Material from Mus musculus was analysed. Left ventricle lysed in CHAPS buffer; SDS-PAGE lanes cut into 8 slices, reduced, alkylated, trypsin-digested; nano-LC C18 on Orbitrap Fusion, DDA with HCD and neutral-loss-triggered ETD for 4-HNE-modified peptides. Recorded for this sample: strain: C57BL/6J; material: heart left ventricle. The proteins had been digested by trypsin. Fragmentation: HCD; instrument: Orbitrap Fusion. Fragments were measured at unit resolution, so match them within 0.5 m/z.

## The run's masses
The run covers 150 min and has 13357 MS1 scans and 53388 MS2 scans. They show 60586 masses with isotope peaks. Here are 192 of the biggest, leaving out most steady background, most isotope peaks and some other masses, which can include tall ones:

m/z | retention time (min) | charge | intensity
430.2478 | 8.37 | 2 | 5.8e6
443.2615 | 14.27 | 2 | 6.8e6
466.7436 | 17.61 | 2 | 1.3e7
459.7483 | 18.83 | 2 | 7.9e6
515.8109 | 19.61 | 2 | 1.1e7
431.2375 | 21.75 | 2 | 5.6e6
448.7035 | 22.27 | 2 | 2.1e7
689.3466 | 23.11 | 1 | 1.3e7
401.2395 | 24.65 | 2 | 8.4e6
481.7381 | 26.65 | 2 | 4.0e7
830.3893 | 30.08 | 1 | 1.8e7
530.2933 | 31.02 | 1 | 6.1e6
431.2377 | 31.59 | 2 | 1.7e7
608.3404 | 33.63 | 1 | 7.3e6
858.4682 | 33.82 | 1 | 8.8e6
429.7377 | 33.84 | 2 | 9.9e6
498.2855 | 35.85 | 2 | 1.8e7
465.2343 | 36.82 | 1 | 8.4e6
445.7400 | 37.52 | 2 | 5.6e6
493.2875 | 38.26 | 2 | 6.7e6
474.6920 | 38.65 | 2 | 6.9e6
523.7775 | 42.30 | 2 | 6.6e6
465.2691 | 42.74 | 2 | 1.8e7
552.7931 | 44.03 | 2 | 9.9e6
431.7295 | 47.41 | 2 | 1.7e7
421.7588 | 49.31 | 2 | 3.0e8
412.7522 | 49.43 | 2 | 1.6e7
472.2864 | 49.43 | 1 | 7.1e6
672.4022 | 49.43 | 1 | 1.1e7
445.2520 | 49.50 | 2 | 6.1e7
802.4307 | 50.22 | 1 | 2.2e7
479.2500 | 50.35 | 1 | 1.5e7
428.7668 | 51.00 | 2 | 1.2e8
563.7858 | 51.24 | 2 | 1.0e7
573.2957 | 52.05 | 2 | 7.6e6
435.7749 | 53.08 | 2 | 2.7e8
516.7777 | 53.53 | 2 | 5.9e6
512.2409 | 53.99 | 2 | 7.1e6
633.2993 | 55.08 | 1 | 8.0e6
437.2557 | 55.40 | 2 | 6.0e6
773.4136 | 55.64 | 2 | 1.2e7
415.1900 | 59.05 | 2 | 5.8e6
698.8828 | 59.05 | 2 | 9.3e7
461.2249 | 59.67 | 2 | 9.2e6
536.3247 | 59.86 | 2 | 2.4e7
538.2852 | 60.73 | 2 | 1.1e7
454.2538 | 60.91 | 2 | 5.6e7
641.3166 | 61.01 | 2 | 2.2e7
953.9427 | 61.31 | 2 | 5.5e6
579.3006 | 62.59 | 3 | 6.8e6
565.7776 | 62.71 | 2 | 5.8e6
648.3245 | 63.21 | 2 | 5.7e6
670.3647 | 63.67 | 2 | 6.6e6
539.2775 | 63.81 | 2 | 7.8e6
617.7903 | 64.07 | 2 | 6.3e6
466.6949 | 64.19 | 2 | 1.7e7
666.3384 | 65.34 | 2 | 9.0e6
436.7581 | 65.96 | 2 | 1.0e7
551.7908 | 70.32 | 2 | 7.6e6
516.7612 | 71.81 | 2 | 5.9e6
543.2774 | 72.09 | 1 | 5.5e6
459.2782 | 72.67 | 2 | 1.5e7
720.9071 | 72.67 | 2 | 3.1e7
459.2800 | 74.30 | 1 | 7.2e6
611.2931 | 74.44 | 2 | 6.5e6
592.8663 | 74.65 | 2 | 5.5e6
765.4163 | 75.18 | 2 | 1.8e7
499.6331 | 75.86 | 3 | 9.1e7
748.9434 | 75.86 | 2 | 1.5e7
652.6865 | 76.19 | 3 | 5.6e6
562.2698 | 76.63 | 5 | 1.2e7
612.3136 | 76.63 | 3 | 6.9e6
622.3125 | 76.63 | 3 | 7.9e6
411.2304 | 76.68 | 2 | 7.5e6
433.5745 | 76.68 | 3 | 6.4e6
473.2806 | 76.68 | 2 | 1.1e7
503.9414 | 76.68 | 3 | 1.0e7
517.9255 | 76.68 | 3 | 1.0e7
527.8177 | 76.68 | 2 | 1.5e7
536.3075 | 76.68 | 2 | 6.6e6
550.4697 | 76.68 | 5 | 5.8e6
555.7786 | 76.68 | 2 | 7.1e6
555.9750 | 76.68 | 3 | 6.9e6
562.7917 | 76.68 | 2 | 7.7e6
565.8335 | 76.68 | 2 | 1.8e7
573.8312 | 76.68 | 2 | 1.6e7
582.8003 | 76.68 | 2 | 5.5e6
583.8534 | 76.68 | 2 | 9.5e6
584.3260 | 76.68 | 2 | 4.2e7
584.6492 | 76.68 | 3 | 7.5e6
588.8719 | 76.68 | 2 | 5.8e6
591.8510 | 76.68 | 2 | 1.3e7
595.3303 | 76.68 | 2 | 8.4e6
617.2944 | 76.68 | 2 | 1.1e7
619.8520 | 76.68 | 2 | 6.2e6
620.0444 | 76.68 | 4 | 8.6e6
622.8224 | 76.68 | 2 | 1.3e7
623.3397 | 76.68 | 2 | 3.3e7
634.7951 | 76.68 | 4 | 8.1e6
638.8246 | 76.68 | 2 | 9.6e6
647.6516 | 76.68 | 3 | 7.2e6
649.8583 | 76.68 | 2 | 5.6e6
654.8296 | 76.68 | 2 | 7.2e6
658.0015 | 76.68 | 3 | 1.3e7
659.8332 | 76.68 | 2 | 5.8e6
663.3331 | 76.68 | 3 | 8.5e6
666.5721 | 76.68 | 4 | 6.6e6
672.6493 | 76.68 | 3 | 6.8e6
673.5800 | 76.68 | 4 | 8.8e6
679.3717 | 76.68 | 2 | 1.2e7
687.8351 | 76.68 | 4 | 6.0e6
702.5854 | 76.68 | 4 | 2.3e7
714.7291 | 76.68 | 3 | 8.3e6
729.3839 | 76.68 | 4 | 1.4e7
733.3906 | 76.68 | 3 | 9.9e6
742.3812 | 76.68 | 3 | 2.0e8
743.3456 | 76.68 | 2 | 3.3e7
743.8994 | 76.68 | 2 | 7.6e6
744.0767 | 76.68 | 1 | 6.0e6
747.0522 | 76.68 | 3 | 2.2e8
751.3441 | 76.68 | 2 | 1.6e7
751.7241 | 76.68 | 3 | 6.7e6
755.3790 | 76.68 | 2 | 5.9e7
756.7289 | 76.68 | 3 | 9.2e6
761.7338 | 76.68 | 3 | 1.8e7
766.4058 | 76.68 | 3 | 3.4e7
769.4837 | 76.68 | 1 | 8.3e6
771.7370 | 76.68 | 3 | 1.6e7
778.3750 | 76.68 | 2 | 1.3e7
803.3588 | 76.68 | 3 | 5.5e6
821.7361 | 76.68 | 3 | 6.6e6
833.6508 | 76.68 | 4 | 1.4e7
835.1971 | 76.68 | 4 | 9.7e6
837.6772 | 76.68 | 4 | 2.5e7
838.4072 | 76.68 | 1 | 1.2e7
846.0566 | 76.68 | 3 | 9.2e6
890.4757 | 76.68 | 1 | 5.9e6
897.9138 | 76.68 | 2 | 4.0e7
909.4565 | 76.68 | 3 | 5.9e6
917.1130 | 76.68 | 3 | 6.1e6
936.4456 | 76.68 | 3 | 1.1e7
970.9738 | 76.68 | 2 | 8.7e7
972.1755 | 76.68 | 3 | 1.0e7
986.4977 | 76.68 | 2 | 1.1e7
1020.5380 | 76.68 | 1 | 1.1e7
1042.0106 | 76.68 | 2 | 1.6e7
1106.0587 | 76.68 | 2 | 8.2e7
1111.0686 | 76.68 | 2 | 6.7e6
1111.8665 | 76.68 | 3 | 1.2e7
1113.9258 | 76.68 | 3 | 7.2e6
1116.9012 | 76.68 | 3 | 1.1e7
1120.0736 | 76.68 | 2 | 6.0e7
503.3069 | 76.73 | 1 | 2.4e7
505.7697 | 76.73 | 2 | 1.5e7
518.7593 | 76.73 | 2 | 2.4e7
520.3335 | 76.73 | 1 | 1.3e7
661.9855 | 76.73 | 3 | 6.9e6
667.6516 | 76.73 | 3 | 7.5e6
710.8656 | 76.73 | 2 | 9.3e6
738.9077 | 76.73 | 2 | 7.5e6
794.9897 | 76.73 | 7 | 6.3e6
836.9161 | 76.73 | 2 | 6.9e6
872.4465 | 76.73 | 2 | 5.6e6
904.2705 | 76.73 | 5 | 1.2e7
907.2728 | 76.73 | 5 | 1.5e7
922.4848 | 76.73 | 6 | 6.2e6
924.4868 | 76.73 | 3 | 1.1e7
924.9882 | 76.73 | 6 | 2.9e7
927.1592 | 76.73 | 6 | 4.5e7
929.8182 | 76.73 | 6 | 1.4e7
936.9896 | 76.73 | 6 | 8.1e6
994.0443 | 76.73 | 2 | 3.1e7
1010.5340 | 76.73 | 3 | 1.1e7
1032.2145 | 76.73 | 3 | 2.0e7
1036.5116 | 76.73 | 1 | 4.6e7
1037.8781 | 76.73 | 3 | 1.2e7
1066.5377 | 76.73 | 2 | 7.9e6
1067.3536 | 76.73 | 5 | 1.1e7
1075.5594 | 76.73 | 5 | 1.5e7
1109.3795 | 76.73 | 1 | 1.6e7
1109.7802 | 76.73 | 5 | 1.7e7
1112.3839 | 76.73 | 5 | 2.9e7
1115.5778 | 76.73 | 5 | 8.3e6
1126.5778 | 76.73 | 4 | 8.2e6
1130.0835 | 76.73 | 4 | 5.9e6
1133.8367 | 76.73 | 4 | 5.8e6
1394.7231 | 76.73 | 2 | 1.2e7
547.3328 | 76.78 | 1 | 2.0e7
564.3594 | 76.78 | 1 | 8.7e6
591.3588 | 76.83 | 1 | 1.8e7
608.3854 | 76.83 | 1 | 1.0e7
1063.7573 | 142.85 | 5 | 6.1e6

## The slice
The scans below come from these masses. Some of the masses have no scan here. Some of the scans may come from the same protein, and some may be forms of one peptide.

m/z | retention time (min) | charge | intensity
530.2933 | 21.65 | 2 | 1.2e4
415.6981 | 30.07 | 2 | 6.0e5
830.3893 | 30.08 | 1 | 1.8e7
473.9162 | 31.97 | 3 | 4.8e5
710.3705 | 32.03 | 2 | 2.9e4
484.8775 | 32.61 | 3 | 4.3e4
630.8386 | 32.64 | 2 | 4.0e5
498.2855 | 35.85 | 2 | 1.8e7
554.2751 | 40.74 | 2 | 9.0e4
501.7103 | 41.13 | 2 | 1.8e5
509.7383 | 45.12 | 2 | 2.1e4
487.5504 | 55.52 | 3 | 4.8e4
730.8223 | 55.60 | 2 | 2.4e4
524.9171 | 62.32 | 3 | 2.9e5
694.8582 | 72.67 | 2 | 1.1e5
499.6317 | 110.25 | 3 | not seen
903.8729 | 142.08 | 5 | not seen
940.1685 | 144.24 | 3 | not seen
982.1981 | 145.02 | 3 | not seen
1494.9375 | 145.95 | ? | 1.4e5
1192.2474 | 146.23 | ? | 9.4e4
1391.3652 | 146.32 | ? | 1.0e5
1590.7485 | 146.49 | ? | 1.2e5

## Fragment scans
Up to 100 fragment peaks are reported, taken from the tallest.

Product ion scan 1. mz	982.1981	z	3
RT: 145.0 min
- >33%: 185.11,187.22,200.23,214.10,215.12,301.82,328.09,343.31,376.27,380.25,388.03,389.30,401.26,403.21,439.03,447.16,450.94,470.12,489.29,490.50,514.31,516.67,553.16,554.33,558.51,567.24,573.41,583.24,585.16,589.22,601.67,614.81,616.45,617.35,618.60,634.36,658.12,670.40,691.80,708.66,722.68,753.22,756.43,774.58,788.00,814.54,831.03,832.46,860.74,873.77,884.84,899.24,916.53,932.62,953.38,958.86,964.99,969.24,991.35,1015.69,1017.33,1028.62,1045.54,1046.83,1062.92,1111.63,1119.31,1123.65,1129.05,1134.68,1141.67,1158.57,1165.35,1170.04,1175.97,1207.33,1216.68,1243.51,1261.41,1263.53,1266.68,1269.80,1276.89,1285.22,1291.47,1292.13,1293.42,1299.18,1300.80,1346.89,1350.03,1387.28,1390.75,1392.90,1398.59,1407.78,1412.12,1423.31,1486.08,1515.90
ID: no confident match

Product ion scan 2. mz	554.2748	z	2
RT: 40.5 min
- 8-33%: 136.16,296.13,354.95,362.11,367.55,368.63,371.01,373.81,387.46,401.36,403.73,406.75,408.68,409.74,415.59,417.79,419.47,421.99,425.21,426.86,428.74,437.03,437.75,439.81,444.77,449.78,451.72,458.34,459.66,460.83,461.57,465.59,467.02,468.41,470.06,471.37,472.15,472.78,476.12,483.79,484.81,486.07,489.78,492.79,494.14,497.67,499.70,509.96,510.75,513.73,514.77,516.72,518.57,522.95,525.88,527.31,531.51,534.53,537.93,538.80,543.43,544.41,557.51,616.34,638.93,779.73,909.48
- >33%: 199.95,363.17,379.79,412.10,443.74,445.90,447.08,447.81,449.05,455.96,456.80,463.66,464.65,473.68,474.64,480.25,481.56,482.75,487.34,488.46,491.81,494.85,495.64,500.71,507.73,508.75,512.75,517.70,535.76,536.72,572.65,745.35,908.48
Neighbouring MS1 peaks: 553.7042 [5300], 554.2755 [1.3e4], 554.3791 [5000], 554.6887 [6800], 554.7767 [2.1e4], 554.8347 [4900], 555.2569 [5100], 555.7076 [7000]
ID: AQYEEIAQR
Chance of being right: 0.90
Protein: Keratin, type II cytoskeletal 2 epidermal (KRT2, P35908, Homo sapiens) (or a close relative), a common contaminant
Assignments:
- immonium Y, 136.16
- b2, 199.95
- b3, 363.17
- y4, 487.34
- y5, 616.34
- y6, 745.35
- y7, 908.48
- y7 iso1, 909.48

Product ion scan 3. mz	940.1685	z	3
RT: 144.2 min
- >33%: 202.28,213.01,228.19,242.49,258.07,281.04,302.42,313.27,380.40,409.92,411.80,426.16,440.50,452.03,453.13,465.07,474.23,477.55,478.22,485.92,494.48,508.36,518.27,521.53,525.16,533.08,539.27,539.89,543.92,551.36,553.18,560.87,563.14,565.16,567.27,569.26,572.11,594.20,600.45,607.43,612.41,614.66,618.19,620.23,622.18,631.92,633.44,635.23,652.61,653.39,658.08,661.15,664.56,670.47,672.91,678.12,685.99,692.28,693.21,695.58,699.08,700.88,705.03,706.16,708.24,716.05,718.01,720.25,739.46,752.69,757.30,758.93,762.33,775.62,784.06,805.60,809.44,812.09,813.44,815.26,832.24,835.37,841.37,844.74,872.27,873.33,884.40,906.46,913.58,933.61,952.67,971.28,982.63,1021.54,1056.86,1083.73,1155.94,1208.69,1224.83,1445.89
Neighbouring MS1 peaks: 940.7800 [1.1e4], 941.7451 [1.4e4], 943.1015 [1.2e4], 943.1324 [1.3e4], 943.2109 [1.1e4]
ID: no reliable match

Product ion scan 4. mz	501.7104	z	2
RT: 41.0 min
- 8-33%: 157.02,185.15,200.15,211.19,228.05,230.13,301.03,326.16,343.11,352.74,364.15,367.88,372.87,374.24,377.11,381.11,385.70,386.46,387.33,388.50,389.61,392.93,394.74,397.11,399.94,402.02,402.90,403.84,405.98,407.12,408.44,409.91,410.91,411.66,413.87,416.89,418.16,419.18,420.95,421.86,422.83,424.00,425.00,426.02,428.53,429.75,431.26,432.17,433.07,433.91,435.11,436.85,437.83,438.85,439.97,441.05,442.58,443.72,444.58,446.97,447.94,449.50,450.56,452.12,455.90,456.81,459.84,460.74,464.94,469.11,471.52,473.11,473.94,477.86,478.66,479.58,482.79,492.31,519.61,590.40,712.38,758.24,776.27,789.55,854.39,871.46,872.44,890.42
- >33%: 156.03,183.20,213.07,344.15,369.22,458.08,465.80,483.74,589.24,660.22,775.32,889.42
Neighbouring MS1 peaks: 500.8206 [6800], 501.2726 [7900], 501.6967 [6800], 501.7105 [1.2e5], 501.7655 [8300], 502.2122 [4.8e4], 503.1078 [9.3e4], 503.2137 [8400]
ID: INDAMNMGH
Chance of being right: 0.99
Protein: Ubiquinone biosynthesis protein COQ9, mitochondrial (Coq9, Q8K1Z0)
Assignments:
- y1, 156.03
- a2, 200.15
- b2-NH3, 211.19
- y2, 213.07
- b2, 228.05
- b3-NH3 or y3-H2O, 326.16
- b3, 343.11
- y3, 344.15
- b4-NH3, 397.11
- y4, 458.08
- y5, 589.24
- y5 iso1, 590.40
- y6, 660.22
- y7, 775.32
- y7 iso1, 776.27
- y8, 889.42
- y8 iso1, 890.42

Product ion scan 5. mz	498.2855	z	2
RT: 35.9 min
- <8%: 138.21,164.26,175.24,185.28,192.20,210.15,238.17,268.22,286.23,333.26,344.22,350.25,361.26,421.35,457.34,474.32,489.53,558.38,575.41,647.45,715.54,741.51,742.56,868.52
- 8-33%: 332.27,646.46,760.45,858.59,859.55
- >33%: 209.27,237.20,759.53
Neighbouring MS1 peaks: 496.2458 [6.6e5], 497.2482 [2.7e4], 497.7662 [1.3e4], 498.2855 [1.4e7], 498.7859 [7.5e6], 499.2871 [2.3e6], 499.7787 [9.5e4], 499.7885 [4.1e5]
ID: HVLATLGER
Chance of being right: 0.99
Protein: Myosin light chain 3 (Myl3, P09542)
Assignments:
- y1, 175.24
- a2, 209.27
- b2, 237.20
- b3-H2O, 332.27
- y3-NH3, 344.22
- b3, 350.25
- y3, 361.26
- b4, 421.35
- y4, 474.32
- precursor-H2O++, 489.53
- y5, 575.41
- y6, 646.46
- y6 iso1, 647.45
- y7-H2O, 741.51
- y7, 759.53
- y7 iso1, 760.45
- y8, 858.59
- y8 iso1, 859.55

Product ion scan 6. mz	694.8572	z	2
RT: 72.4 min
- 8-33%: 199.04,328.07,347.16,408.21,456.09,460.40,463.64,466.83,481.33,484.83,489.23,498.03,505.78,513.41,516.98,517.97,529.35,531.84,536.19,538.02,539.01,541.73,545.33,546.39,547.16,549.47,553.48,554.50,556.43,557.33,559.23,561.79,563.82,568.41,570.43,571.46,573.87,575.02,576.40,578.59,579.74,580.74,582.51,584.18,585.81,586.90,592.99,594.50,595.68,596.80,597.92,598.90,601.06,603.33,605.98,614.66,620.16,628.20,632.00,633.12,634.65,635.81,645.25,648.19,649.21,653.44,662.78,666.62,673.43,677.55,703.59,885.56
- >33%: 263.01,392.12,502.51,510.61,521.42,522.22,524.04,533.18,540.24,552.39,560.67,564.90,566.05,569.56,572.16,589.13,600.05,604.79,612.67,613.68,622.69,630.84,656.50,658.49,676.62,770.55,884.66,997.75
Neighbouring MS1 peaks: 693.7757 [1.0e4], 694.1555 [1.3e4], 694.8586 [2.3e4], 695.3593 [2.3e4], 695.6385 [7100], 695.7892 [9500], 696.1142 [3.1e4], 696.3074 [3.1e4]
ID: M(ox)DEINNPVLTVK
Chance of being right: 0.85
Alternatives: none of these, 0.15
Protein: Cytochrome c oxidase subunit 2 (Mtco2, P00405)
Assignments:
- b2, 263.01
- y3, 347.16
- b3, 392.12
- y4, 460.40
- y5, 559.23
- y6, 656.50
- y7, 770.55
- y8, 884.66
- y8 iso1, 885.56
- y9, 997.75

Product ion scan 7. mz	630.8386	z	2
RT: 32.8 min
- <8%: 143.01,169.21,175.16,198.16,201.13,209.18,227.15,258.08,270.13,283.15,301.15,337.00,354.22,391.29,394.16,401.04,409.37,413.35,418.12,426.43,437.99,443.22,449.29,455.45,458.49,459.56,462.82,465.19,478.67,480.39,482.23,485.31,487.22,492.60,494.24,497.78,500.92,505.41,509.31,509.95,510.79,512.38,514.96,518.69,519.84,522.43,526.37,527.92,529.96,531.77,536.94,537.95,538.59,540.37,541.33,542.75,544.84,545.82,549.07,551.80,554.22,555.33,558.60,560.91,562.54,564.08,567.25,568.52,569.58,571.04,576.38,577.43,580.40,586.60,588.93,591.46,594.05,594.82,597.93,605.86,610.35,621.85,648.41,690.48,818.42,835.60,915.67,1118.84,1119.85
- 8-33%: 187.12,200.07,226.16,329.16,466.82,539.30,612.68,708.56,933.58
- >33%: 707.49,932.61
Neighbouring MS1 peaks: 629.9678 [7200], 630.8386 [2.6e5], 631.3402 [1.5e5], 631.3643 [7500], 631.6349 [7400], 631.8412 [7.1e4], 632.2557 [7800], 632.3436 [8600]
ID: AAGEPQPAPAPVR
Chance of being right: 0.99
Protein: Troponin I, cardiac muscle (Tnni3, P48787)
Assignments:
- b2, 143.01
- b3, 200.07
- a4, 301.15
- b4, 329.16
- y9++, 466.82
- y5, 539.30
- y5 iso1, 540.37
- b6, 554.22
- y6, 610.35
- y7, 707.49
- y7 iso1, 708.56
- y8, 835.60
- y9, 932.61
- y9 iso1, 933.58

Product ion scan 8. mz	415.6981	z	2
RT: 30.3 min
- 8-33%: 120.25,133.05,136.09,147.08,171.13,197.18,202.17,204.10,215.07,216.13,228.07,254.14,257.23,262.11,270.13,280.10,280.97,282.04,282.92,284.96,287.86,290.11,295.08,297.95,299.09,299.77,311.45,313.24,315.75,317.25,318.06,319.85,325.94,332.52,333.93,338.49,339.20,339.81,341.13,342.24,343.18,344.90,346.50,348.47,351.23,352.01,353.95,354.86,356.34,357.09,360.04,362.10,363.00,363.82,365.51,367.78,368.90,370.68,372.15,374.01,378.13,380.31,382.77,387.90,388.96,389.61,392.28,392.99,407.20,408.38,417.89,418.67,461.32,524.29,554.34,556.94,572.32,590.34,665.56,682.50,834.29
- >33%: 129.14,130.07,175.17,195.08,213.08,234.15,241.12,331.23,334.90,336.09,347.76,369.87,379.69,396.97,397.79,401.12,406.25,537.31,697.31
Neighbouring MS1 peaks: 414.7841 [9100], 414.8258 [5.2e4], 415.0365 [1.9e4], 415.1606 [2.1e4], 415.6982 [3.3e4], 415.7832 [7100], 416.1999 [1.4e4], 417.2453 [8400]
ID: (pyro)-QEELNSK
Chance of being right: 0.99
Protein: Myosin light chain 3 (Myl3, P09542)
Assignments:
- y1, 147.08
- a2, 213.08
- y2, 234.15
- b2, 241.12
- b3, 369.87
- precursor-H2O++, 406.25
- y4, 461.32
- y5, 590.34

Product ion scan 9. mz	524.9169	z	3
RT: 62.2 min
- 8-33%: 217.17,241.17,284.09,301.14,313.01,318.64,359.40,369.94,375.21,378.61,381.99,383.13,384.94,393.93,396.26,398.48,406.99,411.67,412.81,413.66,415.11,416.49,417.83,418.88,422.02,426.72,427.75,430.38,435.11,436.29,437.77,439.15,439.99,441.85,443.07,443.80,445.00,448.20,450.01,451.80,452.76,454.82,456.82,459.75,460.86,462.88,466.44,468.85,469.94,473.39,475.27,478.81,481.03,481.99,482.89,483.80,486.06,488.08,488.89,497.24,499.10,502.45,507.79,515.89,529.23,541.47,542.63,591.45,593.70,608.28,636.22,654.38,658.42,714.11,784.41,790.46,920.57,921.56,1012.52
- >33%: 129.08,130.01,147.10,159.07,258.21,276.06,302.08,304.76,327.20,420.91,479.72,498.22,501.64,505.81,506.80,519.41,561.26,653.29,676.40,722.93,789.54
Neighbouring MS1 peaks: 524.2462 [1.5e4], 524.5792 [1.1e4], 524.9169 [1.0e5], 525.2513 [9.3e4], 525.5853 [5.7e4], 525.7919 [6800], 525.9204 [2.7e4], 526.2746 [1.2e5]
ID: KEEEHMIDWVEK
Chance of being right: 0.99
Protein: ATP synthase peripheral stalk subunit b, mitochondrial (Atp5pb, Q9CQQ7)
Assignments:
- y1-H2O, 129.08
- y1, 147.10
- immonium W, 159.07
- b2, 258.21
- y2, 276.06
- b5++, 327.20
- y3, 375.21
- y7++, 460.86
- b8++, 506.80
- y8++, 529.23
- y4, 561.26
- y9++, 593.70
- b5-NH3, 636.22
- b5, 653.29
- b5 iso1, 654.38
- y10++ or y5-H2O, 658.42
- y5, 676.40
- b11++ or y11-H2O++, 714.11
- y11++, 722.93
- b6, 784.41
- y6, 789.54
- y6 iso1, 790.46
- y7, 920.57
- y7 iso1, 921.56
- b8, 1012.52

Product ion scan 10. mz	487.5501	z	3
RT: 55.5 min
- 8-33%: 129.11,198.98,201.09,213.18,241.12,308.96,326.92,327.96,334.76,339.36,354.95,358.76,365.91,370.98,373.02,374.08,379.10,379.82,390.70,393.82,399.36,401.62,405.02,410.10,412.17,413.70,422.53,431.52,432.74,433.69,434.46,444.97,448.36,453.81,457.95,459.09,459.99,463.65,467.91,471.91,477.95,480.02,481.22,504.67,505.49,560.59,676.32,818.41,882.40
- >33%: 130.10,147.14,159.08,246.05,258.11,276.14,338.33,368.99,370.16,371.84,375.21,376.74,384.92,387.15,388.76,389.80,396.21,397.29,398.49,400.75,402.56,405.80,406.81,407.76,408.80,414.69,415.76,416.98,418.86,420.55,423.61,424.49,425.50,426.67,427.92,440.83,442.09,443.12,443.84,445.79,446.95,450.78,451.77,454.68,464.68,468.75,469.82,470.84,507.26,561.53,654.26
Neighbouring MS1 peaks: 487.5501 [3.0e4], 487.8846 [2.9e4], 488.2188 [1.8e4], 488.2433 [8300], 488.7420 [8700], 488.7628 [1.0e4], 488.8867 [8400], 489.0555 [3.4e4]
Against scan 9, the neutral mass is about 112.10 Da lighter. Shared peaks include that scan's y1, y2, y3 and y5. Shifted by that mass, divided by the ion's charge: that scan's b8++ to 450.78 (b7++ here).
ID: EEEHM(ox)IDWVEK
Chance of being right: 0.99
Protein: ATP synthase peripheral stalk subunit b, mitochondrial (Atp5pb, Q9CQQ7)
Assignments:
- y1-H2O, 129.11
- y1, 147.14
- immonium W, 159.08
- b2-H2O, 241.12
- y2, 276.14
- y8+++, 358.76
- y3, 375.21
- b7++, 450.78
- y7++, 468.75
- y5, 676.32

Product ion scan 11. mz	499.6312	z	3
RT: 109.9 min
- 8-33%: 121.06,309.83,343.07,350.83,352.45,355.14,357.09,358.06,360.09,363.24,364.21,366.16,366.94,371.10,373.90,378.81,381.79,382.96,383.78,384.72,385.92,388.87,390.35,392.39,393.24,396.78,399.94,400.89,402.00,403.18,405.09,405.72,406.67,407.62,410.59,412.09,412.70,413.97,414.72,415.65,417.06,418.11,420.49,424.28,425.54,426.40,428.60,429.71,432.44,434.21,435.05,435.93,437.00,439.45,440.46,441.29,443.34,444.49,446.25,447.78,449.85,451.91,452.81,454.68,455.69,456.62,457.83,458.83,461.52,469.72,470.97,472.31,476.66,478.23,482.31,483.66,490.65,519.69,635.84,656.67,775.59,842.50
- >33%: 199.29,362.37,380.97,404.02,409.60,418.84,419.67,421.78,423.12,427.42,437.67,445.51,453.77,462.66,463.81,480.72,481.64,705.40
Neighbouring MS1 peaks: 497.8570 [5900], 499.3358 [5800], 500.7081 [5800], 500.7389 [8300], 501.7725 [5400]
ID: none found

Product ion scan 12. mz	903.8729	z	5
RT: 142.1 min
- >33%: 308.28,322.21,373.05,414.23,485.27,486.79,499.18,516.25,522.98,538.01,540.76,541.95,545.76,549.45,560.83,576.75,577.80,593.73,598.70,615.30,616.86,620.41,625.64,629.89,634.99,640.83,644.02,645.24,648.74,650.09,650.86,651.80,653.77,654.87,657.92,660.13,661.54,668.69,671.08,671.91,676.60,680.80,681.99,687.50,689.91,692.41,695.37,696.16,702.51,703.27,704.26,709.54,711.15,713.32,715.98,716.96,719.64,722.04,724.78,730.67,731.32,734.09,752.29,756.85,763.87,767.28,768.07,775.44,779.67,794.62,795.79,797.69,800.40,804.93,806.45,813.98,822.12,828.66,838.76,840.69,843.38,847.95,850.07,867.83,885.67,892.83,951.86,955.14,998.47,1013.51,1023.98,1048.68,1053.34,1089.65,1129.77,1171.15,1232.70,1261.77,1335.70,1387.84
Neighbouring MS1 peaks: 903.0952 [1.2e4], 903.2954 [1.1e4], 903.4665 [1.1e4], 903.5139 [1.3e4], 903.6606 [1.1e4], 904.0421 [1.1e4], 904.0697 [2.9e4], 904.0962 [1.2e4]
ID: no peptide assigned

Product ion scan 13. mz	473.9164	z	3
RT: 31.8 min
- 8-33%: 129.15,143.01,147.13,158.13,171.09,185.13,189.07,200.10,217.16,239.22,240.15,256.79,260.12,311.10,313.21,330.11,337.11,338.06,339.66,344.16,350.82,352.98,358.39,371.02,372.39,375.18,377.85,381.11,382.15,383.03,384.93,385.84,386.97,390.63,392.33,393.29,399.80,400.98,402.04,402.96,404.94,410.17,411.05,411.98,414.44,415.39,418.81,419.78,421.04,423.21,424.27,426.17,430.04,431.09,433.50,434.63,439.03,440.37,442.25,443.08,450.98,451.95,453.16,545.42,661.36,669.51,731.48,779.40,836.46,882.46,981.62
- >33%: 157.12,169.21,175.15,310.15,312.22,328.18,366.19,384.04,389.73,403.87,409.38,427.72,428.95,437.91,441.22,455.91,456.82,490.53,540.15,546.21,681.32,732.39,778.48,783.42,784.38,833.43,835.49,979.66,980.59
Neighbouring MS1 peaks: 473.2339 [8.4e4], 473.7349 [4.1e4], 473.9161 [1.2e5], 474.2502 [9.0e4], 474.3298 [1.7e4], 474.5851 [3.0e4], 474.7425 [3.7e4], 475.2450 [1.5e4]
ID: IAQQPVNEVEHR
Chance of being right: 0.99
Protein: NADH dehydrogenase [ubiquinone] iron-sulfur protein 6, mitochondrial (Ndufs6, P52503)
Assignments:
- a2 or y1-H2O, 157.12
- y1, 175.15
- b2, 185.13
- y2, 312.22
- y6++, 392.33
- y3-H2O or b4-H2O, 423.21
- b4-NH3 or y3-NH3, 424.27
- y3, 441.22
- y3 iso1, 442.25
- y8++ or b9++, 490.53
- y5, 669.51
- y6, 783.42
- y6 iso1, 784.38
- y7, 882.46
- y8 or b9, 979.66

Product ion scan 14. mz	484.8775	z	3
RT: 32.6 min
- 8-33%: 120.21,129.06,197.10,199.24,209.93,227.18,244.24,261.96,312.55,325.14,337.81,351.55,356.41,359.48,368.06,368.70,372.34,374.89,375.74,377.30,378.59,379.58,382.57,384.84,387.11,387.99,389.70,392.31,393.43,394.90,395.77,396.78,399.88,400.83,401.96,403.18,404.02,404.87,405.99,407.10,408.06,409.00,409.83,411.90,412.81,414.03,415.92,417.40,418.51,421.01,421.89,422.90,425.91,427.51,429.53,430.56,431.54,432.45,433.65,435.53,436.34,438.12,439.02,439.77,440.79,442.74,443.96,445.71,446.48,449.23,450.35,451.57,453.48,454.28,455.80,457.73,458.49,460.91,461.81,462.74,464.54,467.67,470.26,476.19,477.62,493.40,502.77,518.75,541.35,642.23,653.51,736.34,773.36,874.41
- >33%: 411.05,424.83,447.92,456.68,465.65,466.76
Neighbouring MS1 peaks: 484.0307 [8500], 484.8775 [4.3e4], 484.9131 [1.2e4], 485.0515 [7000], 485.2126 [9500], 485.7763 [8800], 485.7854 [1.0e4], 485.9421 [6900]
ID: unknown

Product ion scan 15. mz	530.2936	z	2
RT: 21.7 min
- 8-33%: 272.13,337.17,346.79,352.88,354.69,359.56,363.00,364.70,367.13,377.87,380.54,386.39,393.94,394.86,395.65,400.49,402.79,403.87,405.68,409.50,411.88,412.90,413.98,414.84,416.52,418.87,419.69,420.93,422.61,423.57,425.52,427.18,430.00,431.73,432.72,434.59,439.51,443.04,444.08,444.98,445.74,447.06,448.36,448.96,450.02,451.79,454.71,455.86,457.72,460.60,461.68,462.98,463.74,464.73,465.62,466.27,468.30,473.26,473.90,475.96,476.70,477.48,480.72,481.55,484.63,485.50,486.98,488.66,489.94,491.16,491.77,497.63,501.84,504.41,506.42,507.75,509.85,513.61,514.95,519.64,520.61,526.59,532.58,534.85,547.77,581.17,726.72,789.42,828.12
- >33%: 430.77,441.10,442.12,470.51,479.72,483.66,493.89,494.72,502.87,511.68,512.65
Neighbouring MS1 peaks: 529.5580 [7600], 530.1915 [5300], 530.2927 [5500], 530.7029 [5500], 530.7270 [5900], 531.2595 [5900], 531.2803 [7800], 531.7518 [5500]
ID: EKKELQER
Chance of being right: 0.45
Alternatives: EKKEIQER, 0.45
Protein: Eukaryotic translation initiation factor 3 subunit A (Eif3a, P23116) (or a close relative)
Assignments for the leading candidate: none made

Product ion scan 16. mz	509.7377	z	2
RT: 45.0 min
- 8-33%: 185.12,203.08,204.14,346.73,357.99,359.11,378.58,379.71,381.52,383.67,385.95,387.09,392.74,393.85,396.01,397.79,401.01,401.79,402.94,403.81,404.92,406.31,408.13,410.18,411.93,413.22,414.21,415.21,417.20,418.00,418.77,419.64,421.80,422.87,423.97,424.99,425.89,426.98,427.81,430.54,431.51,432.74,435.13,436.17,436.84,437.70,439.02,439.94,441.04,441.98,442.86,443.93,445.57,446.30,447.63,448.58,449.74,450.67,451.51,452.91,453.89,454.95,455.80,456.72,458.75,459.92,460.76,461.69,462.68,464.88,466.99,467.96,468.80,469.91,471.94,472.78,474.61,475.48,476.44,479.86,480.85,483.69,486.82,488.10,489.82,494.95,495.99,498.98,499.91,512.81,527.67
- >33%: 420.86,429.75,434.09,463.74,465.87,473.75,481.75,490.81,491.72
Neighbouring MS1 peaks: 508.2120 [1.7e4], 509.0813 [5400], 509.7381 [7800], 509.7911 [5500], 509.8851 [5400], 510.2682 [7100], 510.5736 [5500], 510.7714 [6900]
ID: no peptide assigned

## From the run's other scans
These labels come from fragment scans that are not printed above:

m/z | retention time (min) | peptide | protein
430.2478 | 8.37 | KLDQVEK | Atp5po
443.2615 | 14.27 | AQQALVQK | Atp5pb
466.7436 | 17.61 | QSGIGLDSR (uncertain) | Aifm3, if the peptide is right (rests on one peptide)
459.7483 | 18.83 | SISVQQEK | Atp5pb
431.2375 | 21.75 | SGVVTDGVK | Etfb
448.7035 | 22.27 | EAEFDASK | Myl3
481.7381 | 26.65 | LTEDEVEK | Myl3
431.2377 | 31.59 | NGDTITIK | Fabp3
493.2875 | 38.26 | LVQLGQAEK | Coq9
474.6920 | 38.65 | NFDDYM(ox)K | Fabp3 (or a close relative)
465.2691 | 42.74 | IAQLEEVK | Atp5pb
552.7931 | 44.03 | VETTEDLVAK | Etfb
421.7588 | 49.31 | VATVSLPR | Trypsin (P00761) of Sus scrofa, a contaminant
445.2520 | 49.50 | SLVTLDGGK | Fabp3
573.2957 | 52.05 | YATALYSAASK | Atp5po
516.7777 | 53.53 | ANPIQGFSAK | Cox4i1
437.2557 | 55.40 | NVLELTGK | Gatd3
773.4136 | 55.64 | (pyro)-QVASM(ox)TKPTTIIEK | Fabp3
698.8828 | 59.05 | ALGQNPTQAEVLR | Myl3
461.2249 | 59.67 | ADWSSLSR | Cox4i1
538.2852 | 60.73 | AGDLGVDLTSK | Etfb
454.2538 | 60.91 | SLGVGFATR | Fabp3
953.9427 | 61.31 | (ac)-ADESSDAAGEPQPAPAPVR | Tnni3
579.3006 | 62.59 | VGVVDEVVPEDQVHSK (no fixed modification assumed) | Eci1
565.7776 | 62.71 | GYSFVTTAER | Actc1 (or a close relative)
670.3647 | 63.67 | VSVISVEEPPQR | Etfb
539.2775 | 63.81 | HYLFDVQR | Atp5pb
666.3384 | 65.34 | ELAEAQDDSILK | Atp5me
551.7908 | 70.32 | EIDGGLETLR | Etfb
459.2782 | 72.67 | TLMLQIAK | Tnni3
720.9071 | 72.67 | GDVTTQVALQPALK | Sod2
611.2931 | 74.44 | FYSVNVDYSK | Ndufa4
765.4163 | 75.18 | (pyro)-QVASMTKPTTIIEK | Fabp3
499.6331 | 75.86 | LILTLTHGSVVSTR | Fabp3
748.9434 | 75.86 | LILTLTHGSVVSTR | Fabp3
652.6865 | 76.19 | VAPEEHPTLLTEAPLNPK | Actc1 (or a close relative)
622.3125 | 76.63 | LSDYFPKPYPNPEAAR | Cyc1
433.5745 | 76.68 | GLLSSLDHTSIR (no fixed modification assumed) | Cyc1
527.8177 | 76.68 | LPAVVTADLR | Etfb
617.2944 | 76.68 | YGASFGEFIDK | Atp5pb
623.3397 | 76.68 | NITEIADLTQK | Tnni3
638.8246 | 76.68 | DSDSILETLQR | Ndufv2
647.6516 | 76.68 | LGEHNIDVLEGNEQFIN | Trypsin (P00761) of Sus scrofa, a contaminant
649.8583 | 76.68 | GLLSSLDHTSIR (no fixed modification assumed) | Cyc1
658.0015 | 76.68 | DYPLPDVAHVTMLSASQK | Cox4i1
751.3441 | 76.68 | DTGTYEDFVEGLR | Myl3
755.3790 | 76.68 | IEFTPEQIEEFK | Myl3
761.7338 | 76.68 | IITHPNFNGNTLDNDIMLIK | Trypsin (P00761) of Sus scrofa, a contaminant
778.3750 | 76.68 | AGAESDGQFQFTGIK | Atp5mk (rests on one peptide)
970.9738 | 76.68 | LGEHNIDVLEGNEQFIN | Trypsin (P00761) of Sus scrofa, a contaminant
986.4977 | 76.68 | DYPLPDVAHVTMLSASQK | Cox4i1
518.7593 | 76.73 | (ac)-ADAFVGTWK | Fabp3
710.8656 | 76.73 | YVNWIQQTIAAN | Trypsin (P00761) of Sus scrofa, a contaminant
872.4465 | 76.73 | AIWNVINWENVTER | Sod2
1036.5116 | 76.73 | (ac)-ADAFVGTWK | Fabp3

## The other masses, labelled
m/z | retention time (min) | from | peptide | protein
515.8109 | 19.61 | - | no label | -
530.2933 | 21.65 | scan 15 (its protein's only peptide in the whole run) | EKKELQER (I or L uncertain) | Eif3a (or a close relative) (rests on one peptide)
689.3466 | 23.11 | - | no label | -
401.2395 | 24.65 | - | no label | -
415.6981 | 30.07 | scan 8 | (pyro)-QEELNSK | Myl3
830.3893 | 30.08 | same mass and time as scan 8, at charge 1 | (pyro)-QEELNSK | Myl3
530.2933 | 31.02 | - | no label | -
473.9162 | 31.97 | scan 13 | IAQQPVNEVEHR | Ndufs6
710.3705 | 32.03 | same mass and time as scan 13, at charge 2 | IAQQPVNEVEHR | Ndufs6
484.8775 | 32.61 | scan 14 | no label | -
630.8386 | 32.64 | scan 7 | AAGEPQPAPAPVR | Tnni3
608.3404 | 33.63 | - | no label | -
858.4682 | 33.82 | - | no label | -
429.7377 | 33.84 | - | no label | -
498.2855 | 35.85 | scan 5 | HVLATLGER | Myl3
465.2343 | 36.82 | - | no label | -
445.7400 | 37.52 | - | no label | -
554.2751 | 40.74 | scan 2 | AQYEEIAQR | KRT2 of Homo sapiens (or a close relative), a contaminant
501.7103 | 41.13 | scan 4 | INDAMNMGH | Coq9
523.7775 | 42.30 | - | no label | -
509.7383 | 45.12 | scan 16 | no label | -
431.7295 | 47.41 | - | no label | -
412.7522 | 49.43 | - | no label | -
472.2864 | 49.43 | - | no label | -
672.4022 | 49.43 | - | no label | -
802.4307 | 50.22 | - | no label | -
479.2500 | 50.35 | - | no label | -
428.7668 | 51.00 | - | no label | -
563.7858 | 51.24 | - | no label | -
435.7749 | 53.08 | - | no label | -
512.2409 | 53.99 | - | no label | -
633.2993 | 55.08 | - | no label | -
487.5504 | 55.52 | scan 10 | EEEHM(ox)IDWVEK | Atp5pb
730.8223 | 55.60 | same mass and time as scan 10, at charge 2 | EEEHM(ox)IDWVEK | Atp5pb
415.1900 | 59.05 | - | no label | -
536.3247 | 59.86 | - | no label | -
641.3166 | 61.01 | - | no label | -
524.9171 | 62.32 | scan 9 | KEEEHMIDWVEK | Atp5pb
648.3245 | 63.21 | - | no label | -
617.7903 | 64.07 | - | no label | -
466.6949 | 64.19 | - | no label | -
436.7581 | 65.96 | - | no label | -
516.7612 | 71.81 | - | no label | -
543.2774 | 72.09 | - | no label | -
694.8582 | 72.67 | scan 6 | M(ox)DEINNPVLTVK | Mtco2
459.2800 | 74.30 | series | likely a PEG-type polymer or detergent, in a series with steps of C2H4O | -
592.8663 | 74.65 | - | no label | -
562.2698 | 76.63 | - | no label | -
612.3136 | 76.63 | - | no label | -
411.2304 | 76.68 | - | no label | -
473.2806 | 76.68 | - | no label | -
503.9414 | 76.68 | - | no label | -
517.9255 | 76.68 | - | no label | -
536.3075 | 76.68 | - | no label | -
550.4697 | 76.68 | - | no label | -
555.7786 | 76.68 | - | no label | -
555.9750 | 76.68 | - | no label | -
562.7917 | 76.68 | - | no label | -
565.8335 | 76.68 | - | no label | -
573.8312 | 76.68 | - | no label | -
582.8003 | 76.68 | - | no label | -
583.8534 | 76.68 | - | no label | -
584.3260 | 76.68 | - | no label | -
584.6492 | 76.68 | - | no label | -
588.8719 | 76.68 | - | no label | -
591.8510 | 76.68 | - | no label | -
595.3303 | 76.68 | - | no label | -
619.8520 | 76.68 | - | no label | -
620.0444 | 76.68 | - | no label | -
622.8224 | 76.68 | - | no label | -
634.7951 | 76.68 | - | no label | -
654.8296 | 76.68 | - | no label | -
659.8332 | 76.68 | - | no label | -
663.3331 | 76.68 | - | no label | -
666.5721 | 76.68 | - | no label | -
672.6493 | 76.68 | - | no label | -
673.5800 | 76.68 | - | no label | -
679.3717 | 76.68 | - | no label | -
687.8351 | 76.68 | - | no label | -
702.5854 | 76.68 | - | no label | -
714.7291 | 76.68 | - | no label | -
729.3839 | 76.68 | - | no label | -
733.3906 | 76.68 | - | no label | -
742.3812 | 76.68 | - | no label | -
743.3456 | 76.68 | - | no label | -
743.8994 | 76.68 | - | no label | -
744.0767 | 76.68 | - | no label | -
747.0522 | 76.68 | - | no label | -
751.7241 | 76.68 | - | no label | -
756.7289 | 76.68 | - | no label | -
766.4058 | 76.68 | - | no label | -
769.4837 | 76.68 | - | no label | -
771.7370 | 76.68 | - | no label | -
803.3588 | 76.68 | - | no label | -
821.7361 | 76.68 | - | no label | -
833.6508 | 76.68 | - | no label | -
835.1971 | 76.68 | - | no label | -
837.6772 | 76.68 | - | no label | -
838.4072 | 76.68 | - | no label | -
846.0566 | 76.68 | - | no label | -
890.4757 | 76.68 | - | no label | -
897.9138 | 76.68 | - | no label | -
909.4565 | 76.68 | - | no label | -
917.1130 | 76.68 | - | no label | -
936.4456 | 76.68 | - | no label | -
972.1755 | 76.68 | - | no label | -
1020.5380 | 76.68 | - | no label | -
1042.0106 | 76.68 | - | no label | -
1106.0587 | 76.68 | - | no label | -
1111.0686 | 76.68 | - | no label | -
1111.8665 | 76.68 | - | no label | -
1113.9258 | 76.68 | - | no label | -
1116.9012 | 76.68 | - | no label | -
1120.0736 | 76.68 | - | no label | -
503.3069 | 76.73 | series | likely a PEG-type polymer or detergent, in a series with steps of C2H4O | -
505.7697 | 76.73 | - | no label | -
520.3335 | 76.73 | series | likely a PEG-type polymer or detergent, in a series with steps of C2H4O | -
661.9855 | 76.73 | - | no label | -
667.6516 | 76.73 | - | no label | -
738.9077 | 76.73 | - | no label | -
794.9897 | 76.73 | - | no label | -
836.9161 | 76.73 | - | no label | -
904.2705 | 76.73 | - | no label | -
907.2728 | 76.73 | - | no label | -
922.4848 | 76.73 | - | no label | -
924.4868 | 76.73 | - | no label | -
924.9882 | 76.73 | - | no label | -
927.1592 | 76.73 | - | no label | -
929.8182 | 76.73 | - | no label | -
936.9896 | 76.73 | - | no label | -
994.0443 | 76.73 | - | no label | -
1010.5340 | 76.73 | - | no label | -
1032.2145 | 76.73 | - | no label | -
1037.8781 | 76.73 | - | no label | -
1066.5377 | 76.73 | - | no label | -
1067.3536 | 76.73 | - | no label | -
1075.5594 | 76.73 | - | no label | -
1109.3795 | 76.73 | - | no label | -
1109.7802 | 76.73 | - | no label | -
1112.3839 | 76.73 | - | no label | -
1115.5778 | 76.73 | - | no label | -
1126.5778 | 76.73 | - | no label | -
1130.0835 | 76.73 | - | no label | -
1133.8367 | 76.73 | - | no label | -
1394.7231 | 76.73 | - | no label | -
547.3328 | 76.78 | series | likely a PEG-type polymer or detergent, in a series with steps of C2H4O | -
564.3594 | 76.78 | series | likely a PEG-type polymer or detergent, in a series with steps of C2H4O | -
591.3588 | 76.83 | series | likely a PEG-type polymer or detergent, in a series with steps of C2H4O | -
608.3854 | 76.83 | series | likely a PEG-type polymer or detergent, in a series with steps of C2H4O | -
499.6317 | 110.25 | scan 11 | no label | -
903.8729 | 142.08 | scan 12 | no label | -
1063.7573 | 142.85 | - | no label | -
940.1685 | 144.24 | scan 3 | no label | -
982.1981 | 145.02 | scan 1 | no label | -
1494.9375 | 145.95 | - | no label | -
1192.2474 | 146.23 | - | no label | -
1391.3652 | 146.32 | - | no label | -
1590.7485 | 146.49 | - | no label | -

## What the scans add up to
- Scans 5 and 8: 2 peptides of Myosin light chain 3 (Myl3, P09542). These scans cover residues 110-116 and 164-172 of its 204 residues.
- Scans 9 and 10: 2 peptides of ATP synthase peripheral stalk subunit b, mitochondrial (Atp5pb, Q9CQQ7). These scans cover residues 210-221 of its 256 residues.